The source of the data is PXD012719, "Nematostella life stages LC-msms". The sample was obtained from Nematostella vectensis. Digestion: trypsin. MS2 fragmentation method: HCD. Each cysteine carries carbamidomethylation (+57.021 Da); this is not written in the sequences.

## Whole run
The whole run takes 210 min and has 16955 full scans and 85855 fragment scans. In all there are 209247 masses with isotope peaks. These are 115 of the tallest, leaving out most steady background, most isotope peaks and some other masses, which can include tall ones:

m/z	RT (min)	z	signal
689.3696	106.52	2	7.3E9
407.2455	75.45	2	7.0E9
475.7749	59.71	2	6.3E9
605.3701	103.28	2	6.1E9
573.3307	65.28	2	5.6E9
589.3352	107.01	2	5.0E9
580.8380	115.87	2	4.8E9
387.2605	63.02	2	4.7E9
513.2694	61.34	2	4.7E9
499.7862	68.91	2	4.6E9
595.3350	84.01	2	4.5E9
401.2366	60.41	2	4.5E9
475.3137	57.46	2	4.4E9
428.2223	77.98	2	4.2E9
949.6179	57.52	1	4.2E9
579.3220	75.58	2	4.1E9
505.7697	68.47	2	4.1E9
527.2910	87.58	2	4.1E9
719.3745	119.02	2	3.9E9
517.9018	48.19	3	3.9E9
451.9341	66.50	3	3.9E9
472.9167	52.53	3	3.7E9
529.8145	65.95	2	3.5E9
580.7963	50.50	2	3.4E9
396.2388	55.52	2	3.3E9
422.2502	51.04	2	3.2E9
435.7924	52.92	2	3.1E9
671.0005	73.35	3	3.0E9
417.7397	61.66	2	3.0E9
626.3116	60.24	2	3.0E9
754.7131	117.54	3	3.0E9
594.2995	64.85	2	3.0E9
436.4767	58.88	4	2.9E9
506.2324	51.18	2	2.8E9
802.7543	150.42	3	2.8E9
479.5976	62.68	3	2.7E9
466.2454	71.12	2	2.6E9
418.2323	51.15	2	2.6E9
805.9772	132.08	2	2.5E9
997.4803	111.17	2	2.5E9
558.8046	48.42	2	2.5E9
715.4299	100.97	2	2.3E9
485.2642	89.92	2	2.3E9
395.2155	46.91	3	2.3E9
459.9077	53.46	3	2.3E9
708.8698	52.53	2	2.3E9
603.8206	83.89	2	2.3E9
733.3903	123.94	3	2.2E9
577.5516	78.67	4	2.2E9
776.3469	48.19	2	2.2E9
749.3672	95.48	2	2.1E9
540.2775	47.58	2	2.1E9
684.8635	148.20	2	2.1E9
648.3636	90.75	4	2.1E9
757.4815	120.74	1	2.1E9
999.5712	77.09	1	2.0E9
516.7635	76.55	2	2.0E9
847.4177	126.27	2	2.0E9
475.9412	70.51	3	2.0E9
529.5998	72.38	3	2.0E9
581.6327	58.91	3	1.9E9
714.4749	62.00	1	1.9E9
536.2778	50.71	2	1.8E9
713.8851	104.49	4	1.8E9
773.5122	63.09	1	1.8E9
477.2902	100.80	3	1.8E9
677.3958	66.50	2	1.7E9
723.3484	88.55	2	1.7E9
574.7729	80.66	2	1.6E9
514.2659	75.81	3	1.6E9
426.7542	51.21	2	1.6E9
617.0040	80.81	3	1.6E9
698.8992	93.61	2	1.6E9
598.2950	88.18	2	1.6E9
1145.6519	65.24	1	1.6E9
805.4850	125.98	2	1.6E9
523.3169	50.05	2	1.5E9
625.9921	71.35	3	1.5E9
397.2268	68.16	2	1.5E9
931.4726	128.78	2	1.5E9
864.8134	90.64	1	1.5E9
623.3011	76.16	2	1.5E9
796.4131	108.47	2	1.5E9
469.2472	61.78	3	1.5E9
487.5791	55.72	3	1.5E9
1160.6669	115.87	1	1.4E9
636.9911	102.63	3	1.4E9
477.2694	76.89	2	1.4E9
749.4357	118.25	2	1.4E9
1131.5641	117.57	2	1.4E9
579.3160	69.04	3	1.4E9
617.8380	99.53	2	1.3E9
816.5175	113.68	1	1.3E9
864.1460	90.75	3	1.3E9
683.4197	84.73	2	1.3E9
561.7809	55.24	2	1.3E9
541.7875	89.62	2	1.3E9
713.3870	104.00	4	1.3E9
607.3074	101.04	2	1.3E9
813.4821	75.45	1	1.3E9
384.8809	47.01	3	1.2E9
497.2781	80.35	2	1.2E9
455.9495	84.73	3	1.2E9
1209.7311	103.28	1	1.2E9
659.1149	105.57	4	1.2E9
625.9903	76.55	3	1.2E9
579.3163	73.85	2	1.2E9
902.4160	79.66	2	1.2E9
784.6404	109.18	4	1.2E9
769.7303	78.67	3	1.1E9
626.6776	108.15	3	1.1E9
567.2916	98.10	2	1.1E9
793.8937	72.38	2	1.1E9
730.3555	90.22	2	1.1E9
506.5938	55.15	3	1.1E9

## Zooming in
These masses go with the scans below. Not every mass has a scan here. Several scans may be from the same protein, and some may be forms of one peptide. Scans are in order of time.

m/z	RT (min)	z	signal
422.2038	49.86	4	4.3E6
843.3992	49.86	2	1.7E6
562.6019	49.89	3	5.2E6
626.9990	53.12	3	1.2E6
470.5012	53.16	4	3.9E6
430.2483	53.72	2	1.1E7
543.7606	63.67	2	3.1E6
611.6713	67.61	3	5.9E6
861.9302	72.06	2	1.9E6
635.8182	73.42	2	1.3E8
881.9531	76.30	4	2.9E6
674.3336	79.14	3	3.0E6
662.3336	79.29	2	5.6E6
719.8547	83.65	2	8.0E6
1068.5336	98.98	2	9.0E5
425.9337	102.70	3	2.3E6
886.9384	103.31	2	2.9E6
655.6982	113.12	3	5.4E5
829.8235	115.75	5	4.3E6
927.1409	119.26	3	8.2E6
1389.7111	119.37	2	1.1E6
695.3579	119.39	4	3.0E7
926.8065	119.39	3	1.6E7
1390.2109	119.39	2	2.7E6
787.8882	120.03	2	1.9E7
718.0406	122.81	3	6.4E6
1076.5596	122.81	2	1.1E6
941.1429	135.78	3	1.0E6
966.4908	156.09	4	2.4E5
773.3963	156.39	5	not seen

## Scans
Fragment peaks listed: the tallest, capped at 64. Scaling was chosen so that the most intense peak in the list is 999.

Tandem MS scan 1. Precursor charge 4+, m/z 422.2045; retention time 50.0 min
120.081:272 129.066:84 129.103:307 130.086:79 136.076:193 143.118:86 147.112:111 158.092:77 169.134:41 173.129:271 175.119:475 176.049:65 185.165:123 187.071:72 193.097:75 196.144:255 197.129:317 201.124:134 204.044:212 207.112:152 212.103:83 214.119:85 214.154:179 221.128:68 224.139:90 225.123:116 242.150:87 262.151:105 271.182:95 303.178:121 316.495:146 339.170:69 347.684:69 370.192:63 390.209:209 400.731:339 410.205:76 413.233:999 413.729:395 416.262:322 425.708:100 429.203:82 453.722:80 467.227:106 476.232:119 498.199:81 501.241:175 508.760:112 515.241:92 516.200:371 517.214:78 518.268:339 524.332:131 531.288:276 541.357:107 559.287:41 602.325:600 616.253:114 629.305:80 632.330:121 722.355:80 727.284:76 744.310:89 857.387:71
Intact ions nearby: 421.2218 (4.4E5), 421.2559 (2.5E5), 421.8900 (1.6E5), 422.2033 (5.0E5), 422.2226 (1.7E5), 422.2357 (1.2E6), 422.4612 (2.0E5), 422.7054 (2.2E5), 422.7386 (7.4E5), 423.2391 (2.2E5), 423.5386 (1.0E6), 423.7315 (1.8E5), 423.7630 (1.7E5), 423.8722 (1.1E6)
Sequence: ERDDITVIQGDCHK
Estimated probability: 90%
Alternative assignments: none
Source protein: G-protein coupled receptors family 1 profile domain-containing protein (NEMVEDRAFT_v1g241447, A7RXX4)
Fragment assignments:
ion	m/z
y1-H2O	129.10
y1-NH3	130.09
y1	147.11
y7++	429.20
b4-H2O	498.20
b4	516.20
y5	616.25
y6-NH3	727.28
y6	744.31
y7	857.39

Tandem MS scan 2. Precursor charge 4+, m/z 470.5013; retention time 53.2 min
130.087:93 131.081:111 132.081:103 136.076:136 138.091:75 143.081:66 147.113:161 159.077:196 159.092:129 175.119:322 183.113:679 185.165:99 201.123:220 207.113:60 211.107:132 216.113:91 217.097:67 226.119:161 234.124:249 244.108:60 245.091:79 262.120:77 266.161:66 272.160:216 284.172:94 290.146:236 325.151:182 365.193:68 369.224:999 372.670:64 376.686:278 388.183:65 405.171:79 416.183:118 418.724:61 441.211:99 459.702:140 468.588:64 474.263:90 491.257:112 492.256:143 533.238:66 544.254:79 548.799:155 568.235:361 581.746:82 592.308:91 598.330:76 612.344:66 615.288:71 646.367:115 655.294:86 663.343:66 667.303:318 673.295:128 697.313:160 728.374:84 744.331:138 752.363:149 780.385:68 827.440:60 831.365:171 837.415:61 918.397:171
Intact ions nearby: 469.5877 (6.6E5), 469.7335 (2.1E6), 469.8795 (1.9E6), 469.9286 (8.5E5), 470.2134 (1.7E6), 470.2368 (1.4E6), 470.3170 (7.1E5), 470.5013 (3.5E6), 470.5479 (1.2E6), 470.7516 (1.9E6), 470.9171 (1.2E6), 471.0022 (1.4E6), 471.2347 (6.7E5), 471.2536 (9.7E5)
Sequence: ASQTAPQVLFSHKDPPR
Estimated probability: 99%
Alternative assignments: none
Source protein: Arp2/3 complex 34 kDa subunit (NEMVEDRAFT_v1g241492, A7RY65)
Fragment assignments:
ion	m/z
a2	131.08
b2	159.08
y1	175.12
y3	369.22
b4	388.18
y7++	418.72
b5-H2O	441.21
y12+++	474.26
y8++	492.26
y9++	548.80
y10++	598.33
y5	612.34
b7-NH3	667.30
Further peaks fit a co-eluting peptide: EVNFSSAEEMHK, 3+, precursor 469.88. Ions: y1 147.11, y2 284.17, y4 544.25, y5 673.30, y6 744.33, y7 831.37, y8 918.40

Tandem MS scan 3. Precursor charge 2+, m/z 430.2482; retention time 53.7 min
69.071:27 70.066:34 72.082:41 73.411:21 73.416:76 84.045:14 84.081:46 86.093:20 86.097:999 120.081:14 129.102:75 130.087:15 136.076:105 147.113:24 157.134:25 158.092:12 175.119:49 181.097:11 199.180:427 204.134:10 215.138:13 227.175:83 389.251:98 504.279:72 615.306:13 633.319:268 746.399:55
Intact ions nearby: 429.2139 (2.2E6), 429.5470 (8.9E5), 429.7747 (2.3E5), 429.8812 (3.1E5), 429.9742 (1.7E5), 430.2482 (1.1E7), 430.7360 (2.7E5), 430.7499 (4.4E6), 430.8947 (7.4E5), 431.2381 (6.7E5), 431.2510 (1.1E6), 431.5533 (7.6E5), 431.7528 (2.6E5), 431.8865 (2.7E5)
Sequence: IIEDTLR
Estimated probability: 99%
Alternative assignments: none
Source protein: Arp2/3 complex 34 kDa subunit (NEMVEDRAFT_v1g241492, A7RY65)
Fragment assignments:
ion	m/z
E-H2O immonium	84.05
L/I immonium	86.10
y1-NH3	158.09
y1	175.12
a2	199.18
int TL	215.14
b2	227.18
y3	389.25
y4	504.28
y5-H2O	615.31
y5	633.32
y6	746.40

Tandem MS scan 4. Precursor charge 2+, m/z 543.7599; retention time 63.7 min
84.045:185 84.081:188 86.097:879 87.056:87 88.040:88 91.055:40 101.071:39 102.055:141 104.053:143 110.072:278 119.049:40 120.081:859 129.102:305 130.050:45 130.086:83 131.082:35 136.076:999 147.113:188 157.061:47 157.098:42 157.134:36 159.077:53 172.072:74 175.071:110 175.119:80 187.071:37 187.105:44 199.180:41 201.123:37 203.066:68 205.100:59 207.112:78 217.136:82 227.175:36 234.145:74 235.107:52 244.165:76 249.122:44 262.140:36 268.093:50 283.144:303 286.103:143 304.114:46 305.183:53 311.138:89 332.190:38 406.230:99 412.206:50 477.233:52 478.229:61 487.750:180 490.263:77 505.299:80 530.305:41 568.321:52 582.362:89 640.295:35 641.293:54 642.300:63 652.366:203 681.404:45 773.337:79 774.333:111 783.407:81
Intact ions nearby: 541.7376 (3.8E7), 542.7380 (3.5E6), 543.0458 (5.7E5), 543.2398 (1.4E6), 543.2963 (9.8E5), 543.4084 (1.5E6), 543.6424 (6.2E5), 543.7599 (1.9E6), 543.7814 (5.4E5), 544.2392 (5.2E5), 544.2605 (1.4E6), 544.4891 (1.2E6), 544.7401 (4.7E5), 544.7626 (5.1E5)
Sequence: DSTMFVTASK
Estimated probability: 99%
Alternative assignments: none
Source protein: Eukaryotic translation initiation factor 3 subunit I (v1g239264, A7RM20)
Fragment assignments:
ion	m/z
K-NH3 immonium	84.08
a1	88.04
M immonium	104.05
F immonium	120.08
y1-H2O	129.10
y1-NH3	130.09
y1	147.11
a2	175.07
b2	203.07
y2	234.15
b3-H2O	286.10
b3	304.11
y3	305.18
y4	406.23
y5	505.30
y6	652.37
y7	783.41

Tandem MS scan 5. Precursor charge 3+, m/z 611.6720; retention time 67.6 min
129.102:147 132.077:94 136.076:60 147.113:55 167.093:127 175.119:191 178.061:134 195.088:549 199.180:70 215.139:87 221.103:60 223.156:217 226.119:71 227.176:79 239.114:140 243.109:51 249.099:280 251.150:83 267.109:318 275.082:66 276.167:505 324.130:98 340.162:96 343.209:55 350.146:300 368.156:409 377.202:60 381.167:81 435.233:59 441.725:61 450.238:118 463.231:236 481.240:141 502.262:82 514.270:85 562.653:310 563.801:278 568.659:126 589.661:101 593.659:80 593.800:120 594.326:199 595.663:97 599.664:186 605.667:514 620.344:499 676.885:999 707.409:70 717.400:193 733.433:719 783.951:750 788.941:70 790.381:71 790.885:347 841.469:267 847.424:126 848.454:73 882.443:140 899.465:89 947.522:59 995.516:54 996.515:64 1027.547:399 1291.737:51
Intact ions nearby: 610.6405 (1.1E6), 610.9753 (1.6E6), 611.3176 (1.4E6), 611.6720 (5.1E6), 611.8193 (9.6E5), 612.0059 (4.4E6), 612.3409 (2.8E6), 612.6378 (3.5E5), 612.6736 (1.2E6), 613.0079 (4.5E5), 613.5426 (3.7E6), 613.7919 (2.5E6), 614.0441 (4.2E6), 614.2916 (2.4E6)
Sequence: [Acetyl]-SHTILLVQPGSRPETR
Estimated probability: 99%
Alternative assignments: none
Source protein: Enhancer of rudimentary homolog (NEMVEDRAFT_v1g183841, A7RZR0)
Fragment assignments:
ion	m/z
y1	175.12
int IL-CO	199.18
int TI	215.14
int QP	226.12
int IL	227.18
a2	239.11
b2-H2O	249.10
b2	267.11
y2	276.17
a3	340.16
b3-H2O	350.15
b3	368.16
y8-NH3++	441.73
y8++	450.24
b4-H2O	463.23
b4	481.24
y4	502.26
y9++	514.27
y10++	563.80
y15+++	568.66
b5	594.33
p-H2O+++	605.67
y11++	620.34
y12++	676.89
b6	707.41
y13++	733.43
y14++	783.95
y8-NH3	882.44
y8	899.47

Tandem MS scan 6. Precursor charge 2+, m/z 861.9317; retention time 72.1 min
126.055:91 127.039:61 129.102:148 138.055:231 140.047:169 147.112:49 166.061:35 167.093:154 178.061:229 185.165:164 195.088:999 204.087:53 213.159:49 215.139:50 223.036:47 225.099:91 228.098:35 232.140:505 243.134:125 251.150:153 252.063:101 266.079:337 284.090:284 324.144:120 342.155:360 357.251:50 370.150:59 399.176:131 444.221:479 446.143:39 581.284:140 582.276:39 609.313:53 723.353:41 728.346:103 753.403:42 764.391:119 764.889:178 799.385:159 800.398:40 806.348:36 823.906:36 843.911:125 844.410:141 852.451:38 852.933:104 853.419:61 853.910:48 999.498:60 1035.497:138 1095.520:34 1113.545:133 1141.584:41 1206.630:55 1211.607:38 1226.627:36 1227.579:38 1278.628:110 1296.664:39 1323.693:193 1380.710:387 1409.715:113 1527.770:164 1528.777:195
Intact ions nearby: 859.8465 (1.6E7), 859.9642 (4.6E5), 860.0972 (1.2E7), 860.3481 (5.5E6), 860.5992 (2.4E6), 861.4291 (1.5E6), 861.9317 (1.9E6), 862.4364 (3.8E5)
Sequence: GHFGPINSLAFHPDGR as its M+1 isotope
Estimated probability: 99%
Alternative assignments: none
Source protein: Eukaryotic translation initiation factor 3 subunit I (v1g239264, A7RM20)
Fragment assignments:
ion	m/z
a2	167.09
b2	195.09
y2	232.14
b3-H2O	324.14
b3	342.16
b4	399.18
y4	444.22
y5	581.28
b6	609.31
b7	723.35
y6	728.35
y14++	764.39
y14++ iso1	764.89
y7	799.39
y15-H2O++	823.91
y9	999.50
y10-H2O	1095.52
y10	1113.55
b11	1141.58
y11	1226.63
b12	1278.63
y12	1323.69
y13	1380.71
y14	1527.77
y14 iso1	1528.78

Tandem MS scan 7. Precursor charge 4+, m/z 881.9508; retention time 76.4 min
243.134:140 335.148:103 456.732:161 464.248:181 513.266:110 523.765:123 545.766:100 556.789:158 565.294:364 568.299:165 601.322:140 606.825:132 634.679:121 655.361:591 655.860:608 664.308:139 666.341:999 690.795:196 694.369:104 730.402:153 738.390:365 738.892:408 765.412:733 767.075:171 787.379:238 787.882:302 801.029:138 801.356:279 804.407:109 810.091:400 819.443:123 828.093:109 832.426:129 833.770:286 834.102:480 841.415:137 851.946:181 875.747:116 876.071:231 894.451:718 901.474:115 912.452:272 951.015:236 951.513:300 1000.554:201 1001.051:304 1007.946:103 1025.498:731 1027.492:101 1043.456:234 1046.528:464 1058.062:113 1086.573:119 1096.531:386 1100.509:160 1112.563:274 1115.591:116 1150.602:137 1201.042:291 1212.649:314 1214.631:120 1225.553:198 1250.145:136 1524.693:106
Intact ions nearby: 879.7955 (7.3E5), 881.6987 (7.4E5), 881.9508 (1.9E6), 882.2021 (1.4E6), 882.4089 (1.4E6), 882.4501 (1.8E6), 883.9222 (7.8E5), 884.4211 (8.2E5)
Sequence: TDRPVNSAALSPIKDHVVVGGGQEAMEVTTTSTR as its M+1 isotope
Estimated probability: 90%
Alternative assignments: none
Source protein: Eukaryotic translation initiation factor 3 subunit I (v1g239264, A7RM20)
Fragment assignments:
ion	m/z
b9++	456.73
y4	464.25
b10++	513.27
b11++	556.79
y5	565.29
b16+++	568.30
b17+++	601.32
y6	666.34
y7	765.41
b23+++	767.08
b24+++	810.09
b25+++	833.77
b25+++ iso1	834.10
b8	841.42
b16++	851.95
y8	894.45
b17++	901.47
b9	912.45
b18++	951.02
b18++ iso1	951.51
b19++	1000.55
b19++ iso1	1001.05
y9	1025.50
y10	1096.53
b11	1112.56
b24++	1214.63
b25++	1250.15
y15	1524.69

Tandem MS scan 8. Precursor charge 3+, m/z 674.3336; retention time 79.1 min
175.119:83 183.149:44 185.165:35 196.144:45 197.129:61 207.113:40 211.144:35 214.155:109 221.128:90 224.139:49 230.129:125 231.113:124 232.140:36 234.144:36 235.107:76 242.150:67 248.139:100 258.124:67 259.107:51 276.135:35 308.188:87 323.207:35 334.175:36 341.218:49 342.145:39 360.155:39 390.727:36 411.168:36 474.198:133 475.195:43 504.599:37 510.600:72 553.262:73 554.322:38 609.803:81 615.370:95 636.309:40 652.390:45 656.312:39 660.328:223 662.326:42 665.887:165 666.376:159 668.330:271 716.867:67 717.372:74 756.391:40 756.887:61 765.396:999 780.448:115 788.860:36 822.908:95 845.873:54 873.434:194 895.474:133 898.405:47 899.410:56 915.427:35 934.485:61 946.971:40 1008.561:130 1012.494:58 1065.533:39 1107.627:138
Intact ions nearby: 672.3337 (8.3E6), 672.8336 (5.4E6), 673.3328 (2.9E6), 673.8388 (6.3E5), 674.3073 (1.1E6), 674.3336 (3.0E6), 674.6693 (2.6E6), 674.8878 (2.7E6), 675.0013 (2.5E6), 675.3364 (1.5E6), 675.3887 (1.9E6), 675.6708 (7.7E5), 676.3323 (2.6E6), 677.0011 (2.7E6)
Sequence: QFTDPLTICSQDNGIRR
Estimated probability: 99%
Alternative assignments: none
Source protein: Enoyl-CoA hydratase domain-containing protein 3, mitochondrial (NEMVEDRAFT_v1g174800, A7SVJ4)
Fragment assignments:
ion	m/z
y1	175.12
int PL-CO	183.15
int PL	211.14
a2	248.14
b2-H2O	258.12
b2-NH3	259.11
b2	276.14
y5++	308.19
b3-NH3	360.16
b4-H2O	474.20
y9++	553.26
y10++	609.80
y5	615.37
y11++	660.33
p-H2O+++	668.33
y12++	716.87
y12++ iso1	717.37
y13-H2O++	756.39
y13-NH3++	756.89
y13++	765.40
y14++	822.91
y15++	873.43
b16-NH3++	915.43
y16++	946.97

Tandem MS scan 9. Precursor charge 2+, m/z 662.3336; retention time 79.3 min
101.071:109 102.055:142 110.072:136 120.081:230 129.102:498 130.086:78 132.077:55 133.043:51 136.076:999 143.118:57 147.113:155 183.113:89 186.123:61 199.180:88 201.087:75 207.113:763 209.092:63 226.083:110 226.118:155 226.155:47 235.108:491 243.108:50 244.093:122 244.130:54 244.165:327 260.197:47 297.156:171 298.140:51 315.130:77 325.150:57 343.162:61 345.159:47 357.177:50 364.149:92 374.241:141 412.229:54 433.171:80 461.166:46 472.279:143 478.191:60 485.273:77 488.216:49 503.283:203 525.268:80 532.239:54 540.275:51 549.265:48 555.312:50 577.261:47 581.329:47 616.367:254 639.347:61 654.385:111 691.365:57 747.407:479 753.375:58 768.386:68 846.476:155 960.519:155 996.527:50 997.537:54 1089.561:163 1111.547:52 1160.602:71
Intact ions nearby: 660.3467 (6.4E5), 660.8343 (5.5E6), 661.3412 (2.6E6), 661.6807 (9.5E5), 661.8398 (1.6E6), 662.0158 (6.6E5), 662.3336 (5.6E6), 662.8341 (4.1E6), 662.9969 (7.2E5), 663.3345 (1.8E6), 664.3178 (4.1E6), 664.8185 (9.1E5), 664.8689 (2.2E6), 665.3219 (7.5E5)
Sequence: YAENVMIENLK
Estimated probability: 99%
Alternative assignments: none
Source protein: Enoyl-CoA hydratase domain-containing protein 3, mitochondrial (NEMVEDRAFT_v1g174800, A7SVJ4)
Fragment assignments:
ion	m/z
E immonium	102.06
y1-H2O	129.10
y1-NH3	130.09
Y immonium	136.08
y1	147.11
int AE	201.09
a2	207.11
int EN-H2O	226.08
b2	235.11
int EN	244.09
y2	260.20
int AEN	315.13
int ENV-H2O	325.15
int ENV	343.16
int NVM	345.16
int IEN	357.18
b3	364.15
y3	374.24
b4-NH3	461.17
b4	478.19
y4-H2O	485.27
int MIEN	488.22
y4	503.28
a5	549.27
b5	577.26
y5	616.37
y6	747.41
y7	846.48
y8	960.52
y9	1089.56
y10	1160.60

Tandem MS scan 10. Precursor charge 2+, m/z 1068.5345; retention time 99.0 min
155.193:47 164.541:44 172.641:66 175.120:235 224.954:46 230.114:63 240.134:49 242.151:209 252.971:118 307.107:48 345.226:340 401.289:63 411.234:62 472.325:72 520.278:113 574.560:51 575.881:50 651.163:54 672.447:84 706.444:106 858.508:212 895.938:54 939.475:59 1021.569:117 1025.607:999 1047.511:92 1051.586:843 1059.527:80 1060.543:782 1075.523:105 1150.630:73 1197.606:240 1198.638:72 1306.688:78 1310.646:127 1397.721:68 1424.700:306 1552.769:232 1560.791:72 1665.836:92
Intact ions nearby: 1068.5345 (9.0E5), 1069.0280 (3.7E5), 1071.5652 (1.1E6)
Sequence: IQTQLQNCEYGESIALLR
Estimated probability: 90%
Alternative assignments: none
Source protein: Myb-like domain-containing protein (NEMVEDRAFT_v1g81863, A7RHY6)
Fragment assignments:
ion	m/z
y1	175.12
b2	242.15
y3	401.29
y4	472.33
y6	672.45
y8	858.51
y16-NH3++	939.48
y9	1021.57
p-H2O++	1059.53
y10	1150.63
y11	1310.65
y12	1424.70
y13	1552.77
y14	1665.84

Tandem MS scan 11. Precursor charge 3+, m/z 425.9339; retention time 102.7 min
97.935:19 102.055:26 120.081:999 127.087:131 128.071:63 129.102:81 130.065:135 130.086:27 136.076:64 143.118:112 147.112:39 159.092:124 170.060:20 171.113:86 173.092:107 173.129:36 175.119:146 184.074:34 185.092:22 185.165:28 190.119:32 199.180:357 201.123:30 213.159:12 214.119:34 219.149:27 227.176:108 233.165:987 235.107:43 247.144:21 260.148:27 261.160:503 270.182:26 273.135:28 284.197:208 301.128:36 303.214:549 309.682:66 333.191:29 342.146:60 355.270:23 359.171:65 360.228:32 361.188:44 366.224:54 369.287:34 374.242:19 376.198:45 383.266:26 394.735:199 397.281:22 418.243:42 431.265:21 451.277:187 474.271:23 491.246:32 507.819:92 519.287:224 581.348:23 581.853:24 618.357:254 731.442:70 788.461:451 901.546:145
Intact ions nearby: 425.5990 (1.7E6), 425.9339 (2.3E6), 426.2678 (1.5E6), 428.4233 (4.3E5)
Sequence: LFLLGLVTDKR as its M+1 isotope
Estimated probability: 99%
Alternative assignments: none
Source protein: Myb-like domain-containing protein (NEMVEDRAFT_v1g81863, A7RHY6)
Fragment assignments:
ion	m/z
F immonium	120.08
int LG-CO	143.12
int LG	171.11
int VT-CO	173.13
y1	175.12
int LV-CO	185.17
int LL-CO	199.18
int VT	201.12
int LV	213.16
int LL	227.18
a2	233.17
y4++	260.15
b2	261.16
int GLV	270.18
int LLG	284.20
y2	303.21
y5++	309.68
y6++	366.22
b3	374.24
int LGLV	383.27
y7++	394.74
int LLGL	397.28
y3	418.24
int FLLG	431.27
y8++	451.28
y9++	507.82
y4	519.29
y10++	581.35
y10++ iso1	581.85
y5	618.36
y6	731.44
y7	788.46
y8	901.55

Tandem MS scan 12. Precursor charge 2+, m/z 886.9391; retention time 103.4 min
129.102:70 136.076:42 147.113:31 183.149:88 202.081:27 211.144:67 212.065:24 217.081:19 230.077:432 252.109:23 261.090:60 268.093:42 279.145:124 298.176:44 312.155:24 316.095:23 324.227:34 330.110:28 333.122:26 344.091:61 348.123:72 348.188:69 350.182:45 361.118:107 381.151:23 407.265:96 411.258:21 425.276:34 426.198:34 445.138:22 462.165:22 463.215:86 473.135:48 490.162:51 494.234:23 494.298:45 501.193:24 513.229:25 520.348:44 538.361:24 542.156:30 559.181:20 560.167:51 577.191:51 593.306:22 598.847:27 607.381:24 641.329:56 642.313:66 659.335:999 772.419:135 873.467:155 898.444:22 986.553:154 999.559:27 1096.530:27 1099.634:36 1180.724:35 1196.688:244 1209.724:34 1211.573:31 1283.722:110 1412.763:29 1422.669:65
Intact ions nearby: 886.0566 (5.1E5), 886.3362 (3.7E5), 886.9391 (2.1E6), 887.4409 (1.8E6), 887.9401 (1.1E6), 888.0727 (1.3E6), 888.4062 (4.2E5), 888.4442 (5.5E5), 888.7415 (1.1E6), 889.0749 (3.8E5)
Sequence: DNMESPILTIPVDNSK
Estimated probability: 99%
Alternative assignments: none
Source protein: Eukaryotic translation initiation factor 3 subunit I (v1g239264, A7RM20)
Fragment assignments:
ion	m/z
y1-H2O	129.10
y1	147.11
int PI-CO	183.15
a2	202.08
int PI	211.14
b2-H2O	212.07
int ES	217.08
b2	230.08
int ME	261.09
int SPI	298.18
int PVD	312.16
int PIL	324.23
int MES-H2O	330.11
a3	333.12
b3-NH3	344.09
int MES	348.12
y3	348.19
b3	361.12
int SPIL	411.26
int PILT	425.28
int PVDN	426.20
a4	462.17
y4	463.22
b4-NH3	473.14
b4	490.16
int PVDNS	513.23
int PILTI	538.36
b5-H2O	559.18
b5-NH3	560.17
b5	577.19
y11++	598.85
y6-H2O	641.33
y6-NH3	642.31
y6	659.34
y7	772.42
y8	873.47
y9	986.55
b10-H2O	1096.53
y10	1099.63
y11	1196.69
y12	1283.72
y13	1412.76

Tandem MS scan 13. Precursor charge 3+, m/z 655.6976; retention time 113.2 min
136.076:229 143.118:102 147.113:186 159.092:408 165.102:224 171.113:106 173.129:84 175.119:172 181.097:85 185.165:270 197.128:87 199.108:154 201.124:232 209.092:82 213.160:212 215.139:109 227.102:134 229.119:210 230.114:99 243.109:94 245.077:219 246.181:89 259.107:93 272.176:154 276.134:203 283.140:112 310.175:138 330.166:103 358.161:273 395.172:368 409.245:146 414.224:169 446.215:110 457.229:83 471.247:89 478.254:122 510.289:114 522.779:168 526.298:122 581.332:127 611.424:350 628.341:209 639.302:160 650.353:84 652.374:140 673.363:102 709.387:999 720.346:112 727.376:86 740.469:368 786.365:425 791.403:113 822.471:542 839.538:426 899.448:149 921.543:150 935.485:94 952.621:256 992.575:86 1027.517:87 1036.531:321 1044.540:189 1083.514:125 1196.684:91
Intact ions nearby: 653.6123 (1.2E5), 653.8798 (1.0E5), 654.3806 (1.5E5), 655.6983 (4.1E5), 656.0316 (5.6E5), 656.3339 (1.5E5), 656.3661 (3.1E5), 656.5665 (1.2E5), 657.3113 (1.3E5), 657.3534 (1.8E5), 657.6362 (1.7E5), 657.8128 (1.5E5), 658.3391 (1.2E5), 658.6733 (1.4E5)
Sequence: VLANQFATQAVLGAATYVK
Estimated probability: 99%
Alternative assignments: none
Source protein: Pyrroline-5-carboxylate reductase (NEMVEDRAFT_v1g112837, A7SC14)
Fragment assignments:
ion	m/z
Y immonium	136.08
y1	147.11
a2	185.17
b2	213.16
y2	246.18
y3	409.25
y4	510.29
b5	526.30
y5	581.33
y6	652.37
b6	673.36
y7	709.39
b7-NH3	727.38
y8	822.47
y9	921.54
y10	992.58
b10-NH3	1027.52
b10	1044.54

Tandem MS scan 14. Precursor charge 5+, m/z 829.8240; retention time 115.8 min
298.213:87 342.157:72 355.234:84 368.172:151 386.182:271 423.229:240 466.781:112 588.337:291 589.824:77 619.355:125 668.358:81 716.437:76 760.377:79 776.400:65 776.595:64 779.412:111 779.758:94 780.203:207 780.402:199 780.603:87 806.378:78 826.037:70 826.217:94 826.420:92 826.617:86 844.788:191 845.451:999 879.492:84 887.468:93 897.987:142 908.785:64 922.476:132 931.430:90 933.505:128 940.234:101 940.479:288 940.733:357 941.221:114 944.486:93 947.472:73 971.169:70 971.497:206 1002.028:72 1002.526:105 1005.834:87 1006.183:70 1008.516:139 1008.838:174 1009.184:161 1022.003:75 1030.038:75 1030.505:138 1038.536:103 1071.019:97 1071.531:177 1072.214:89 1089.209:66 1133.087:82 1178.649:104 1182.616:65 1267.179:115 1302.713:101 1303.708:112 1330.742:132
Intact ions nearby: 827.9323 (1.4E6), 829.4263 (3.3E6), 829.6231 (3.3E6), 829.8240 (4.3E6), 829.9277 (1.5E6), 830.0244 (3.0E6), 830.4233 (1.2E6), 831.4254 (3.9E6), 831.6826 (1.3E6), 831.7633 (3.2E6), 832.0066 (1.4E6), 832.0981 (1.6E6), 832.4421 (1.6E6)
Sequence: FTHPGDYLVVEDTHPGIYVHAGFGLLEGLEYKPVGTSK as its M+2 isotope
Estimated probability: 90%
Alternative assignments: none
Source protein: G-protein coupled receptors family 1 profile domain-containing protein (NEMVEDRAFT_v1g241447, A7RXX4)
Fragment assignments:
ion	m/z
b3-H2O	368.17
b3	386.18
y6	588.34
y11++	589.82
y19+++	668.36
y7	716.44
b14++	806.38
y24+++	844.79
y8	879.49
y17++	897.99
b8	931.43
y18++	933.51
y19++	1002.03
y19++ iso1	1002.53
b9	1030.51
y29+++	1038.54
b19++	1071.02
y11	1178.65

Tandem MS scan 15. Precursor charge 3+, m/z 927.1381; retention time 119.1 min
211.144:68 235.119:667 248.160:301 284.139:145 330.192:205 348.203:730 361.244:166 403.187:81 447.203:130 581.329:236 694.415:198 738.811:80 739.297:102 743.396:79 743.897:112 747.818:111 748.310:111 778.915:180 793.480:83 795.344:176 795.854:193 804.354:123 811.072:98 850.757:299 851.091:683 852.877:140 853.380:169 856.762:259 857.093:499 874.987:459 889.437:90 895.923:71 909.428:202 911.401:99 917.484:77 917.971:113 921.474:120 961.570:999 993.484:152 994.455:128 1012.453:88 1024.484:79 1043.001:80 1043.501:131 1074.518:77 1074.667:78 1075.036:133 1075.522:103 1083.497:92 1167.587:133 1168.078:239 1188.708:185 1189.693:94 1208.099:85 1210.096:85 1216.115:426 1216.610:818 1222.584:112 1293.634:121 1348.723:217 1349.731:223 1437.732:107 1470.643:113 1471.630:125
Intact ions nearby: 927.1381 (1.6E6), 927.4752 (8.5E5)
Sequence: LPHPWYIAEDAHCNLPAVLGYLTK as its M+1 isotope
Estimated probability: 99%
Alternative assignments: none
Source protein: G-protein coupled receptors family 1 profile domain-containing protein (NEMVEDRAFT_v1g241447, A7RXX4)
Fragment assignments:
ion	m/z
b2	211.14
int PH	235.12
y2	248.16
int PW	284.14
b3-H2O	330.19
b3	348.20
y3	361.24
int PWY	447.20
y5	581.33
y6	694.42
y13++	743.40
y13++ iso1	743.90
y14++	778.92
y7	793.48
b13++	795.85
y21+++	811.07
b14++	852.88
b14++ iso1	853.38
y22+++	856.76
y22+++ iso1	857.09
b15++	909.43
y9	961.57
b17++	993.48
b18++	1043.00
b18++ iso1	1043.50
y10	1074.67
y20++	1167.59
y11	1188.71
y21++	1216.12
y21++ iso1	1216.61
b10	1222.58
b11	1293.63
y12	1348.72
y12 iso1	1349.73

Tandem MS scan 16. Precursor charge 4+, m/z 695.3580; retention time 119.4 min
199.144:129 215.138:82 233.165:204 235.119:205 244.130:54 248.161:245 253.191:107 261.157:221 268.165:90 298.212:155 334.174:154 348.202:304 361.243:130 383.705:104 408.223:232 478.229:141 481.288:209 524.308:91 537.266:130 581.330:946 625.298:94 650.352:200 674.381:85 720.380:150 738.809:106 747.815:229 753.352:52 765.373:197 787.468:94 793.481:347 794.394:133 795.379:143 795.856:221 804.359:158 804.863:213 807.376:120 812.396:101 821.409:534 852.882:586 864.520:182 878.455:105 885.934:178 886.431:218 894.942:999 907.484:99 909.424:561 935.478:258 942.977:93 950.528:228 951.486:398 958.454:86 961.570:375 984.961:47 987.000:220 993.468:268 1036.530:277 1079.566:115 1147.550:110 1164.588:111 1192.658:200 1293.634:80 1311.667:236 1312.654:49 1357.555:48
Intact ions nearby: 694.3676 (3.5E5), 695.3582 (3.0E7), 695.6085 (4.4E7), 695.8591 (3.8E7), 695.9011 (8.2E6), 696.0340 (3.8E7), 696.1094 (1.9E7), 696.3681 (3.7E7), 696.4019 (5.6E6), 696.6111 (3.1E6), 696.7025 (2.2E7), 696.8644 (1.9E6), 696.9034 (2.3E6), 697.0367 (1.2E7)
Sequence: LPHPWYIAEDAHCNLPAVLGYLTK
Estimated probability: 99%
Alternative assignments: none
Source protein: G-protein coupled receptors family 1 profile domain-containing protein (NEMVEDRAFT_v1g241447, A7RXX4)
Fragment assignments:
ion	m/z
y2	248.16
int PAV	268.17
int LGY	334.17
b3	348.20
y3	361.24
y9++	481.29
y4	524.31
y5	581.33
y7	793.48
b6	794.39
b13++	795.86
b14++	852.88
y8	864.52
b7	907.48
b15++	909.42
y9	961.57
b17-NH3++	984.96
b17++	993.47
b11	1293.63

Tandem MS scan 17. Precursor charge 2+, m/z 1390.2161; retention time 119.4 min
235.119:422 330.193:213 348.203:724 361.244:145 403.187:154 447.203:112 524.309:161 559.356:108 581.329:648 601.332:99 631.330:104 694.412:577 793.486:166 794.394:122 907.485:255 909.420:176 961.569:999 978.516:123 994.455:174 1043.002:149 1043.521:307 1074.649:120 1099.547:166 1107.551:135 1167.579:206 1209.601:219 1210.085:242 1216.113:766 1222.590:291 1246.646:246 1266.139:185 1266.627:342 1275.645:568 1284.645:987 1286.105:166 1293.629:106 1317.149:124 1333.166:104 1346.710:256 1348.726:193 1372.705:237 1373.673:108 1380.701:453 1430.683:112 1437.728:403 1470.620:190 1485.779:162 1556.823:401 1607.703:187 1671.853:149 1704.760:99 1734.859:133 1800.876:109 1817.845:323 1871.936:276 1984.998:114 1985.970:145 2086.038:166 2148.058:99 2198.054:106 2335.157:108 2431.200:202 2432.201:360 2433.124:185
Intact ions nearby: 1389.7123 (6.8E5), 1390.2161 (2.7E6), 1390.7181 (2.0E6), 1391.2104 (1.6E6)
Sequence: LPHPWYIAEDAHCNLPAVLGYLTK as its M+1 isotope
Estimated probability: 99%
Alternative assignments: none
Source protein: G-protein coupled receptors family 1 profile domain-containing protein (NEMVEDRAFT_v1g241447, A7RXX4)
Fragment assignments:
ion	m/z
int PH	235.12
b3-H2O	330.19
b3	348.20
y3	361.24
int PWY	447.20
y4	524.31
y5	581.33
int PAVLGY	601.33
b5	631.33
y6	694.41
y7	793.49
b6	794.39
b7	907.49
b15++	909.42
y9	961.57
b8	978.52
b18++	1043.00
y10	1074.65
b19++	1099.55
b9	1107.55
y20++	1167.58
b21++	1209.60
y21++	1216.11
b10	1222.59
b22++	1266.14
y22-H2O++	1275.65
y22++	1284.65
b11	1293.63
y23++	1333.17
y12	1348.73
p-H2O++	1380.70
b12	1430.68
y13	1485.78
y14	1556.82
y15	1671.85
b14	1704.76
y16	1800.88
b15	1817.85
y17	1871.94
y18	1985.00
b17	1985.97
y19	2148.06
b19	2198.05
y21	2431.20
y21 iso1	2432.20

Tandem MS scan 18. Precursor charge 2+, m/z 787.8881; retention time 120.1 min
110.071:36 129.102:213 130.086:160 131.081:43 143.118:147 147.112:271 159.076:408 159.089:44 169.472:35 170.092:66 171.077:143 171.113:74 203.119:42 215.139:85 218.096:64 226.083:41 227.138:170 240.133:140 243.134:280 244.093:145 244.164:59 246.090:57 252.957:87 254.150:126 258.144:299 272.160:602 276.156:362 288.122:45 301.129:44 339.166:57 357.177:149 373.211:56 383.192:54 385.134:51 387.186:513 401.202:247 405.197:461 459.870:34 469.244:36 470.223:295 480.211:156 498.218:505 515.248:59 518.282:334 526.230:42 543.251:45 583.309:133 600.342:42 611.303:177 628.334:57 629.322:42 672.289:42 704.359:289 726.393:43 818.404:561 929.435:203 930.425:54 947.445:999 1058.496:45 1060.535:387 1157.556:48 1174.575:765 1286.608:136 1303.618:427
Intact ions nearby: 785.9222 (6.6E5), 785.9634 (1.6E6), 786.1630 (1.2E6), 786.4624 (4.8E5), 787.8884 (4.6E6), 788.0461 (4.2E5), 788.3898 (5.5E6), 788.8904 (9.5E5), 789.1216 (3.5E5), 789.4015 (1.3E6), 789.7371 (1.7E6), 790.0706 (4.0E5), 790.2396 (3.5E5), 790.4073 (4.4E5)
Sequence: TGLENLENWLEEK
Estimated probability: 99%
Alternative assignments: none
Source protein: Receptor expression-enhancing protein (NEMVEDRAFT_v1g231023, A7SW66)
Fragment assignments:
ion	m/z
y1-H2O	129.10
y1-NH3	130.09
a2	131.08
int GL-CO	143.12
y1	147.11
b2	159.08
W immonium	159.09
int GL	171.11
int LE-CO	215.14
int EN-H2O	226.08
int LE	243.13
int EN	244.09
a3	244.16
b3-H2O	254.15
y2-H2O	258.14
b3	272.16
y2	276.16
int NW	301.13
int LEN-H2O	339.17
int LEN	357.18
a4	373.21
b4-H2O	383.19
y3-H2O	387.19
b4	401.20
y3	405.20
b5-NH3	498.22
b5	515.25
y4	518.28
b6-NH3	611.30
b6	628.33
y5	704.36
y6	818.40
y7-H2O	929.44
y7-NH3	930.43
y7	947.45
y8	1060.54
y9-NH3	1157.56
y9	1174.58
y10	1303.62

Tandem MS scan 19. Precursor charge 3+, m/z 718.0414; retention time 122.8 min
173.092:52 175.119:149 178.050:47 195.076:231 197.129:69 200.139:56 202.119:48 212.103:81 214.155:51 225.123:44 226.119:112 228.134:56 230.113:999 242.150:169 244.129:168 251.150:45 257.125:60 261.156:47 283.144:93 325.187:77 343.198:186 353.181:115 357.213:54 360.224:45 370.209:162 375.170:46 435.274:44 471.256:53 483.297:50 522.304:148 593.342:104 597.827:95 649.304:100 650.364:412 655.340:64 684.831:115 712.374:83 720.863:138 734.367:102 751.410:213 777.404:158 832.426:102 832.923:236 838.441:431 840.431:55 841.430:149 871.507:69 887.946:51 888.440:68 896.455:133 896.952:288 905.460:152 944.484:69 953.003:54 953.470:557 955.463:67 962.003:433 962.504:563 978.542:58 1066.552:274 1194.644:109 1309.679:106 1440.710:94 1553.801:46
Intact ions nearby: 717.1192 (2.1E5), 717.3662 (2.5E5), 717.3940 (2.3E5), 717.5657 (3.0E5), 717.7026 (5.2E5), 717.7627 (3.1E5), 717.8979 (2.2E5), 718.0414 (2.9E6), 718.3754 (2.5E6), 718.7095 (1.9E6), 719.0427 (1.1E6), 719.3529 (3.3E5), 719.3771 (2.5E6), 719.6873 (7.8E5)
Sequence: TQLQQLMDKLDSTGASFIR
Estimated probability: 99%
Alternative assignments: none
Source protein: Uncharacterized protein (NEMVEDRAFT_v1g171362, A7SJR5)
Fragment assignments:
ion	m/z
y1	175.12
a2	202.12
b2-H2O	212.10
int QL-CO	214.16
b2	230.11
int QL	242.15
int DK	244.13
int QQ	257.13
b3-H2O	325.19
b3	343.20
int DKL	357.21
int QLQ	370.21
int MDK	375.17
y3	435.27
b4	471.26
y4	522.30
y5	593.34
y11++	597.83
y6	650.36
y12++	655.34
y13++	720.86
y7	751.41
y14++	777.40
y15-H2O++	832.43
y15-NH3++	832.92
y8	838.44
y15++	841.43
y16-H2O++	896.46
y16-NH3++	896.95
y16++	905.46
y17-H2O++	953.00
y9	953.47
y17++	962.00
y17++ iso1	962.50
y10	1066.55
y11	1194.64
y12	1309.68
y13	1440.71
y14	1553.80

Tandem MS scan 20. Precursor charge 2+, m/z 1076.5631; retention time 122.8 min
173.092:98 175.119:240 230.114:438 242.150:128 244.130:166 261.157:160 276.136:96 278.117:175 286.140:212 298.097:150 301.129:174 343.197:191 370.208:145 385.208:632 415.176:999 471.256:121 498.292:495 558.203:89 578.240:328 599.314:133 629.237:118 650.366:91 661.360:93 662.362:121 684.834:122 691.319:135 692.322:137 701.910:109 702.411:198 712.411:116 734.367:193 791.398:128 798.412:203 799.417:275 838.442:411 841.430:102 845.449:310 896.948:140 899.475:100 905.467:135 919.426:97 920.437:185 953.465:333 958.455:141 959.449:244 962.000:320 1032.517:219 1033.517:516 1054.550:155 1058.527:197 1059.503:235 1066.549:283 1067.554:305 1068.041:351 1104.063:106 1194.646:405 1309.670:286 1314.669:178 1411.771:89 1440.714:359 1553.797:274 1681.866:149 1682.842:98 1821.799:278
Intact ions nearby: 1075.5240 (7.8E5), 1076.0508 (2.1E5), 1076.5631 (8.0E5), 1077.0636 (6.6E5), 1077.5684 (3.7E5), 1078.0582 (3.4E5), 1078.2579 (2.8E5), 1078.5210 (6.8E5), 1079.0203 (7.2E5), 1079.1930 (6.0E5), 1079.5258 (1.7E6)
The same neutral mass as scan 19, at another charge and at about the same time. Recurring here: that scan's y10, y11, y12, y13, y14, y15++, y16++ and y17++.
Sequence: TQLQQLMDKLDSTGASFIR
Estimated probability: 90%
Alternative assignments: none
Source protein: Uncharacterized protein (NEMVEDRAFT_v1g171362, A7SJR5)
Fragment assignments:
ion	m/z
y1	175.12
b2	230.11
b3	343.20
int QLQ	370.21
b4	471.26
b5	599.31
y6	650.37
y8	838.44
y15++	841.43
y16-NH3++	896.95
y16++	905.47
y9	953.47
b8	958.46
y17++	962.00
y10	1066.55
p-H2O++	1067.55
p-NH3++	1068.04
y11	1194.65
y12	1309.67
b11	1314.67
y13	1440.71
y14	1553.80
y15	1681.87

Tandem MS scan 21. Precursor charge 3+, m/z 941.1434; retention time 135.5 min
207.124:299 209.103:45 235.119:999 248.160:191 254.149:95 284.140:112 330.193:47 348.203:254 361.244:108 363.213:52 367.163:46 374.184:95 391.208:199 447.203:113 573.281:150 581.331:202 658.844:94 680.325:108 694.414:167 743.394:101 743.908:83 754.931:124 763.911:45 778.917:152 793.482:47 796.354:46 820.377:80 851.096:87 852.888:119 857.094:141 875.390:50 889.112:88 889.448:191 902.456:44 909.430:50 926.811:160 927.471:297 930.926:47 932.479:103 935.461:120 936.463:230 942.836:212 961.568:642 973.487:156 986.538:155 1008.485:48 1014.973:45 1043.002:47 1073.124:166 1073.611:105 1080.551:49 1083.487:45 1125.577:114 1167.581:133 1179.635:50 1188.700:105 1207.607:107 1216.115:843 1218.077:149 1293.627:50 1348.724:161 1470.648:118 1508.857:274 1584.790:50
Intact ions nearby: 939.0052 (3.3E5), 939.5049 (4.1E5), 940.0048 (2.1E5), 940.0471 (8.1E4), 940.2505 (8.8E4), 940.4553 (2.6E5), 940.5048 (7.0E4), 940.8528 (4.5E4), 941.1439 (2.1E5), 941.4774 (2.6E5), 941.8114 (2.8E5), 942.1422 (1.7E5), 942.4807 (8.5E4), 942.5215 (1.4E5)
Compared with scan 16, this peptide measures about 43.01 Da heavier. Shared peaks include that scan's y2, y3, y5, y7 and y9. Shifted by that mass, divided by the ion's charge: scan 16's b3 to 391.21, b15++ to 930.93, b17++ to 1014.97.
Sequence: [Carbamyl]-LPHPWYIAEDAHCNLPAVLGYLTK
Estimated probability: 80%
Alternative assignments: none
Source protein: G-protein coupled receptors family 1 profile domain-containing protein (NEMVEDRAFT_v1g241447, A7RXX4), if the peptide is right
Fragment assignments:
ion	m/z
int PH-CO	207.12
int AH	209.10
int PH	235.12
y2	248.16
b2	254.15
int PW	284.14
y3	361.24
a3	363.21
b3	391.21
int PWY	447.20
y5	581.33
y6	694.41
y13++	743.39
y14++	778.92
y7	793.48
y23+++	889.11
y23+++ iso1	889.45
y17-H2O++	927.47
b15++	930.93
b7-H2O	932.48
p-NH3+++	935.46
y17++	936.46
y9	961.57
b17++	1014.97
y20++	1167.58
y11	1188.70
y21-NH3++	1207.61
y21++	1216.12
y12	1348.72

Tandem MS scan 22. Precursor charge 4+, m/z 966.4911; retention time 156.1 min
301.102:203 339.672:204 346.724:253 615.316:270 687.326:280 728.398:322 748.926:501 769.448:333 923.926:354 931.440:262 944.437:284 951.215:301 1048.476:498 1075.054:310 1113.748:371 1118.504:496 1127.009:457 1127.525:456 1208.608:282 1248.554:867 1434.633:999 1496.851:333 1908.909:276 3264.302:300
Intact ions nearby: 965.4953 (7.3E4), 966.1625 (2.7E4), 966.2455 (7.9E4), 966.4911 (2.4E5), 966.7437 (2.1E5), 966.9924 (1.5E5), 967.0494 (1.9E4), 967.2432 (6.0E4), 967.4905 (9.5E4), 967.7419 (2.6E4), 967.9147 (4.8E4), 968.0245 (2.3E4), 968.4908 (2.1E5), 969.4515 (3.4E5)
Sequence: LMLQEIKPSTIIEIGTFTGGNALWMADLMMNHGTK as its M+1 isotope
Estimated probability: 90%
Alternative assignments: none
Source protein: G-protein coupled receptors family 1 profile domain-containing protein (NEMVEDRAFT_v1g241447, A7RXX4)
Fragment assignments:
ion	m/z
b5	615.32
y6	687.33
b6	728.40
b13++	748.93
y17++	923.93
y8	931.44
y21-NH3++	1118.50
y21++	1127.01
y11	1248.55
y12	1434.63
b13	1496.85

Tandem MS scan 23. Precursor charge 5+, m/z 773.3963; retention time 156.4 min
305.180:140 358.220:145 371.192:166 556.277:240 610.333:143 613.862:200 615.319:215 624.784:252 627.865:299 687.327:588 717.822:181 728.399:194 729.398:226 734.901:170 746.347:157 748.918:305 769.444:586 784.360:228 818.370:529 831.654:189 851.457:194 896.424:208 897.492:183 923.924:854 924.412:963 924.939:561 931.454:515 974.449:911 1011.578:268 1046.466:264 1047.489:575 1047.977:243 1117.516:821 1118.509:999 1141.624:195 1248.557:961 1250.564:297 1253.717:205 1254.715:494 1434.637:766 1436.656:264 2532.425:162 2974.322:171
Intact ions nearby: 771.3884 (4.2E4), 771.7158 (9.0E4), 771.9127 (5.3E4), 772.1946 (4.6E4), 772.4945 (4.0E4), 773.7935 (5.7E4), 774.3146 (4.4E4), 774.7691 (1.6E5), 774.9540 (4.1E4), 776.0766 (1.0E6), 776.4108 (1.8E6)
Sequence: LMLQEIKPSTIIEIGTFTGGNALWMADLMMNHGTK as its M+1 isotope
Estimated probability: 99%
Alternative assignments: none
Source protein: G-protein coupled receptors family 1 profile domain-containing protein (NEMVEDRAFT_v1g241447, A7RXX4)
Fragment assignments:
ion	m/z
y3	305.18
b3	358.22
int LQE	371.19
y5	556.28
b5	615.32
y11++	624.78
b11++	627.87
y6	687.33
y12++	717.82
b6	728.40
b6 iso1	729.40
b13++	748.92
y7	818.37
y17++	923.92
y8	931.45
y18++	974.45
y9	1046.47
y19++	1047.98
y10	1117.52
y21-NH3++	1118.51
b10	1141.62
y11	1248.56
b11	1254.72
y12	1434.64

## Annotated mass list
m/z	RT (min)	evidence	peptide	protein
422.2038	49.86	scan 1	ERDDITVIQGDCHK	G-protein coupled receptors family 1 profile domain-containing protein (A7RXX4)
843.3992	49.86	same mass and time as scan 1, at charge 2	ERDDITVIQGDCHK	G-protein coupled receptors family 1 profile domain-containing protein (A7RXX4)
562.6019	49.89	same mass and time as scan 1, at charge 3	ERDDITVIQGDCHK	G-protein coupled receptors family 1 profile domain-containing protein (A7RXX4)
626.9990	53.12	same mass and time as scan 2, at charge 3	ASQTAPQVLFSHKDPPR	Arp2/3 complex 34 kDa subunit (A7RY65)
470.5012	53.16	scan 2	ASQTAPQVLFSHKDPPR	Arp2/3 complex 34 kDa subunit (A7RY65)
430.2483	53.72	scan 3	IIEDTLR	Arp2/3 complex 34 kDa subunit (A7RY65)
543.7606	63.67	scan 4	DSTMFVTASK	v1g239264
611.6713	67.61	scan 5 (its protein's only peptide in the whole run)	[Acetyl]-SHTILLVQPGSRPETR	Enhancer of rudimentary homolog (A7RZR0) (rests on one peptide)
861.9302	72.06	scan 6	GHFGPINSLAFHPDGR as its M+1 isotope	v1g239264
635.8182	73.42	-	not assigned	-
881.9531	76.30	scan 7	TDRPVNSAALSPIKDHVVVGGGQEAMEVTTTSTR as its M+1 isotope	v1g239264
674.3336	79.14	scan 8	QFTDPLTICSQDNGIRR	Enoyl-CoA hydratase domain-containing protein 3, mitochondrial (A7SVJ4)
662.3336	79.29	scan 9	YAENVMIENLK	Enoyl-CoA hydratase domain-containing protein 3, mitochondrial (A7SVJ4)
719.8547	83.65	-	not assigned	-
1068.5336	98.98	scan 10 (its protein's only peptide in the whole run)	IQTQLQNCEYGESIALLR	Myb-like domain-containing protein (A7RHY6) (rests on one peptide)
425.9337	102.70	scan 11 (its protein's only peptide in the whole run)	LFLLGLVTDKR as its M+1 isotope	Myb-like domain-containing protein (A7RHY6) (rests on one peptide)
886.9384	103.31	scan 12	DNMESPILTIPVDNSK	v1g239264
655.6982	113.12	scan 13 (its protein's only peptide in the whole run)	VLANQFATQAVLGAATYVK	Pyrroline-5-carboxylate reductase (A7SC14) (rests on one peptide)
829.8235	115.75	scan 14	FTHPGDYLVVEDTHPGIYVHAGFGLLEGLEYKPVGTSK as its M+2 isotope	G-protein coupled receptors family 1 profile domain-containing protein (A7RXX4)
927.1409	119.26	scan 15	LPHPWYIAEDAHCNLPAVLGYLTK as its M+1 isotope	G-protein coupled receptors family 1 profile domain-containing protein (A7RXX4)
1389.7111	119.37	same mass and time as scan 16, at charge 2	LPHPWYIAEDAHCNLPAVLGYLTK	G-protein coupled receptors family 1 profile domain-containing protein (A7RXX4)
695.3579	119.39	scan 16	LPHPWYIAEDAHCNLPAVLGYLTK	G-protein coupled receptors family 1 profile domain-containing protein (A7RXX4)
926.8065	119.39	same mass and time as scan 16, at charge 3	LPHPWYIAEDAHCNLPAVLGYLTK	G-protein coupled receptors family 1 profile domain-containing protein (A7RXX4)
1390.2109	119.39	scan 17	LPHPWYIAEDAHCNLPAVLGYLTK as its M+1 isotope	G-protein coupled receptors family 1 profile domain-containing protein (A7RXX4)
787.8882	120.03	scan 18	TGLENLENWLEEK	Receptor expression-enhancing protein (A7SW66)
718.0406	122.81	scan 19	TQLQQLMDKLDSTGASFIR	Uncharacterized protein (A7SJR5)
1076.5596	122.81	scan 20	TQLQQLMDKLDSTGASFIR	Uncharacterized protein (A7SJR5)
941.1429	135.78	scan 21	[Carbamyl]-LPHPWYIAEDAHCNLPAVLGYLTK (uncertain)	G-protein coupled receptors family 1 profile domain-containing protein (A7RXX4), if the peptide is right
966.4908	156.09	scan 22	LMLQEIKPSTIIEIGTFTGGNALWMADLMMNHGTK as its M+1 isotope	G-protein coupled receptors family 1 profile domain-containing protein (A7RXX4)
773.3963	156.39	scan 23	LMLQEIKPSTIIEIGTFTGGNALWMADLMMNHGTK as its M+1 isotope	G-protein coupled receptors family 1 profile domain-containing protein (A7RXX4)

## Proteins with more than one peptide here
- Scans 1, 14, 15, 16, 17, 22 and 23: 4 peptides of G-protein coupled receptors family 1 profile domain-containing protein (NEMVEDRAFT_v1g241447, A7RXX4). These scans cover residues 159-193, 212-225 and 238-299 of its 674 residues. Scan 21 may belong here too.
- Scans 2 and 3: 2 peptides of Arp2/3 complex 34 kDa subunit (NEMVEDRAFT_v1g241492, A7RY65). These scans cover residues 10-16 and 189-205 of its 298 residues.
- Scans 4, 6, 7 and 12: 4 peptides of Eukaryotic translation initiation factor 3 subunit I (v1g239264, A7RM20). These scans cover residues 129-144, 195-204, 224-257 and 279-294 of its 321 residues.
- Scans 8 and 9: 2 peptides of Enoyl-CoA hydratase domain-containing protein 3, mitochondrial (NEMVEDRAFT_v1g174800, A7SVJ4). These scans cover residues 32-48 and 257-267 of its 293 residues.
- Scans 10 and 11: 2 peptides of Myb-like domain-containing protein (NEMVEDRAFT_v1g81863, A7RHY6). These scans cover residues 604-621 and 868-878 of its 1115 residues.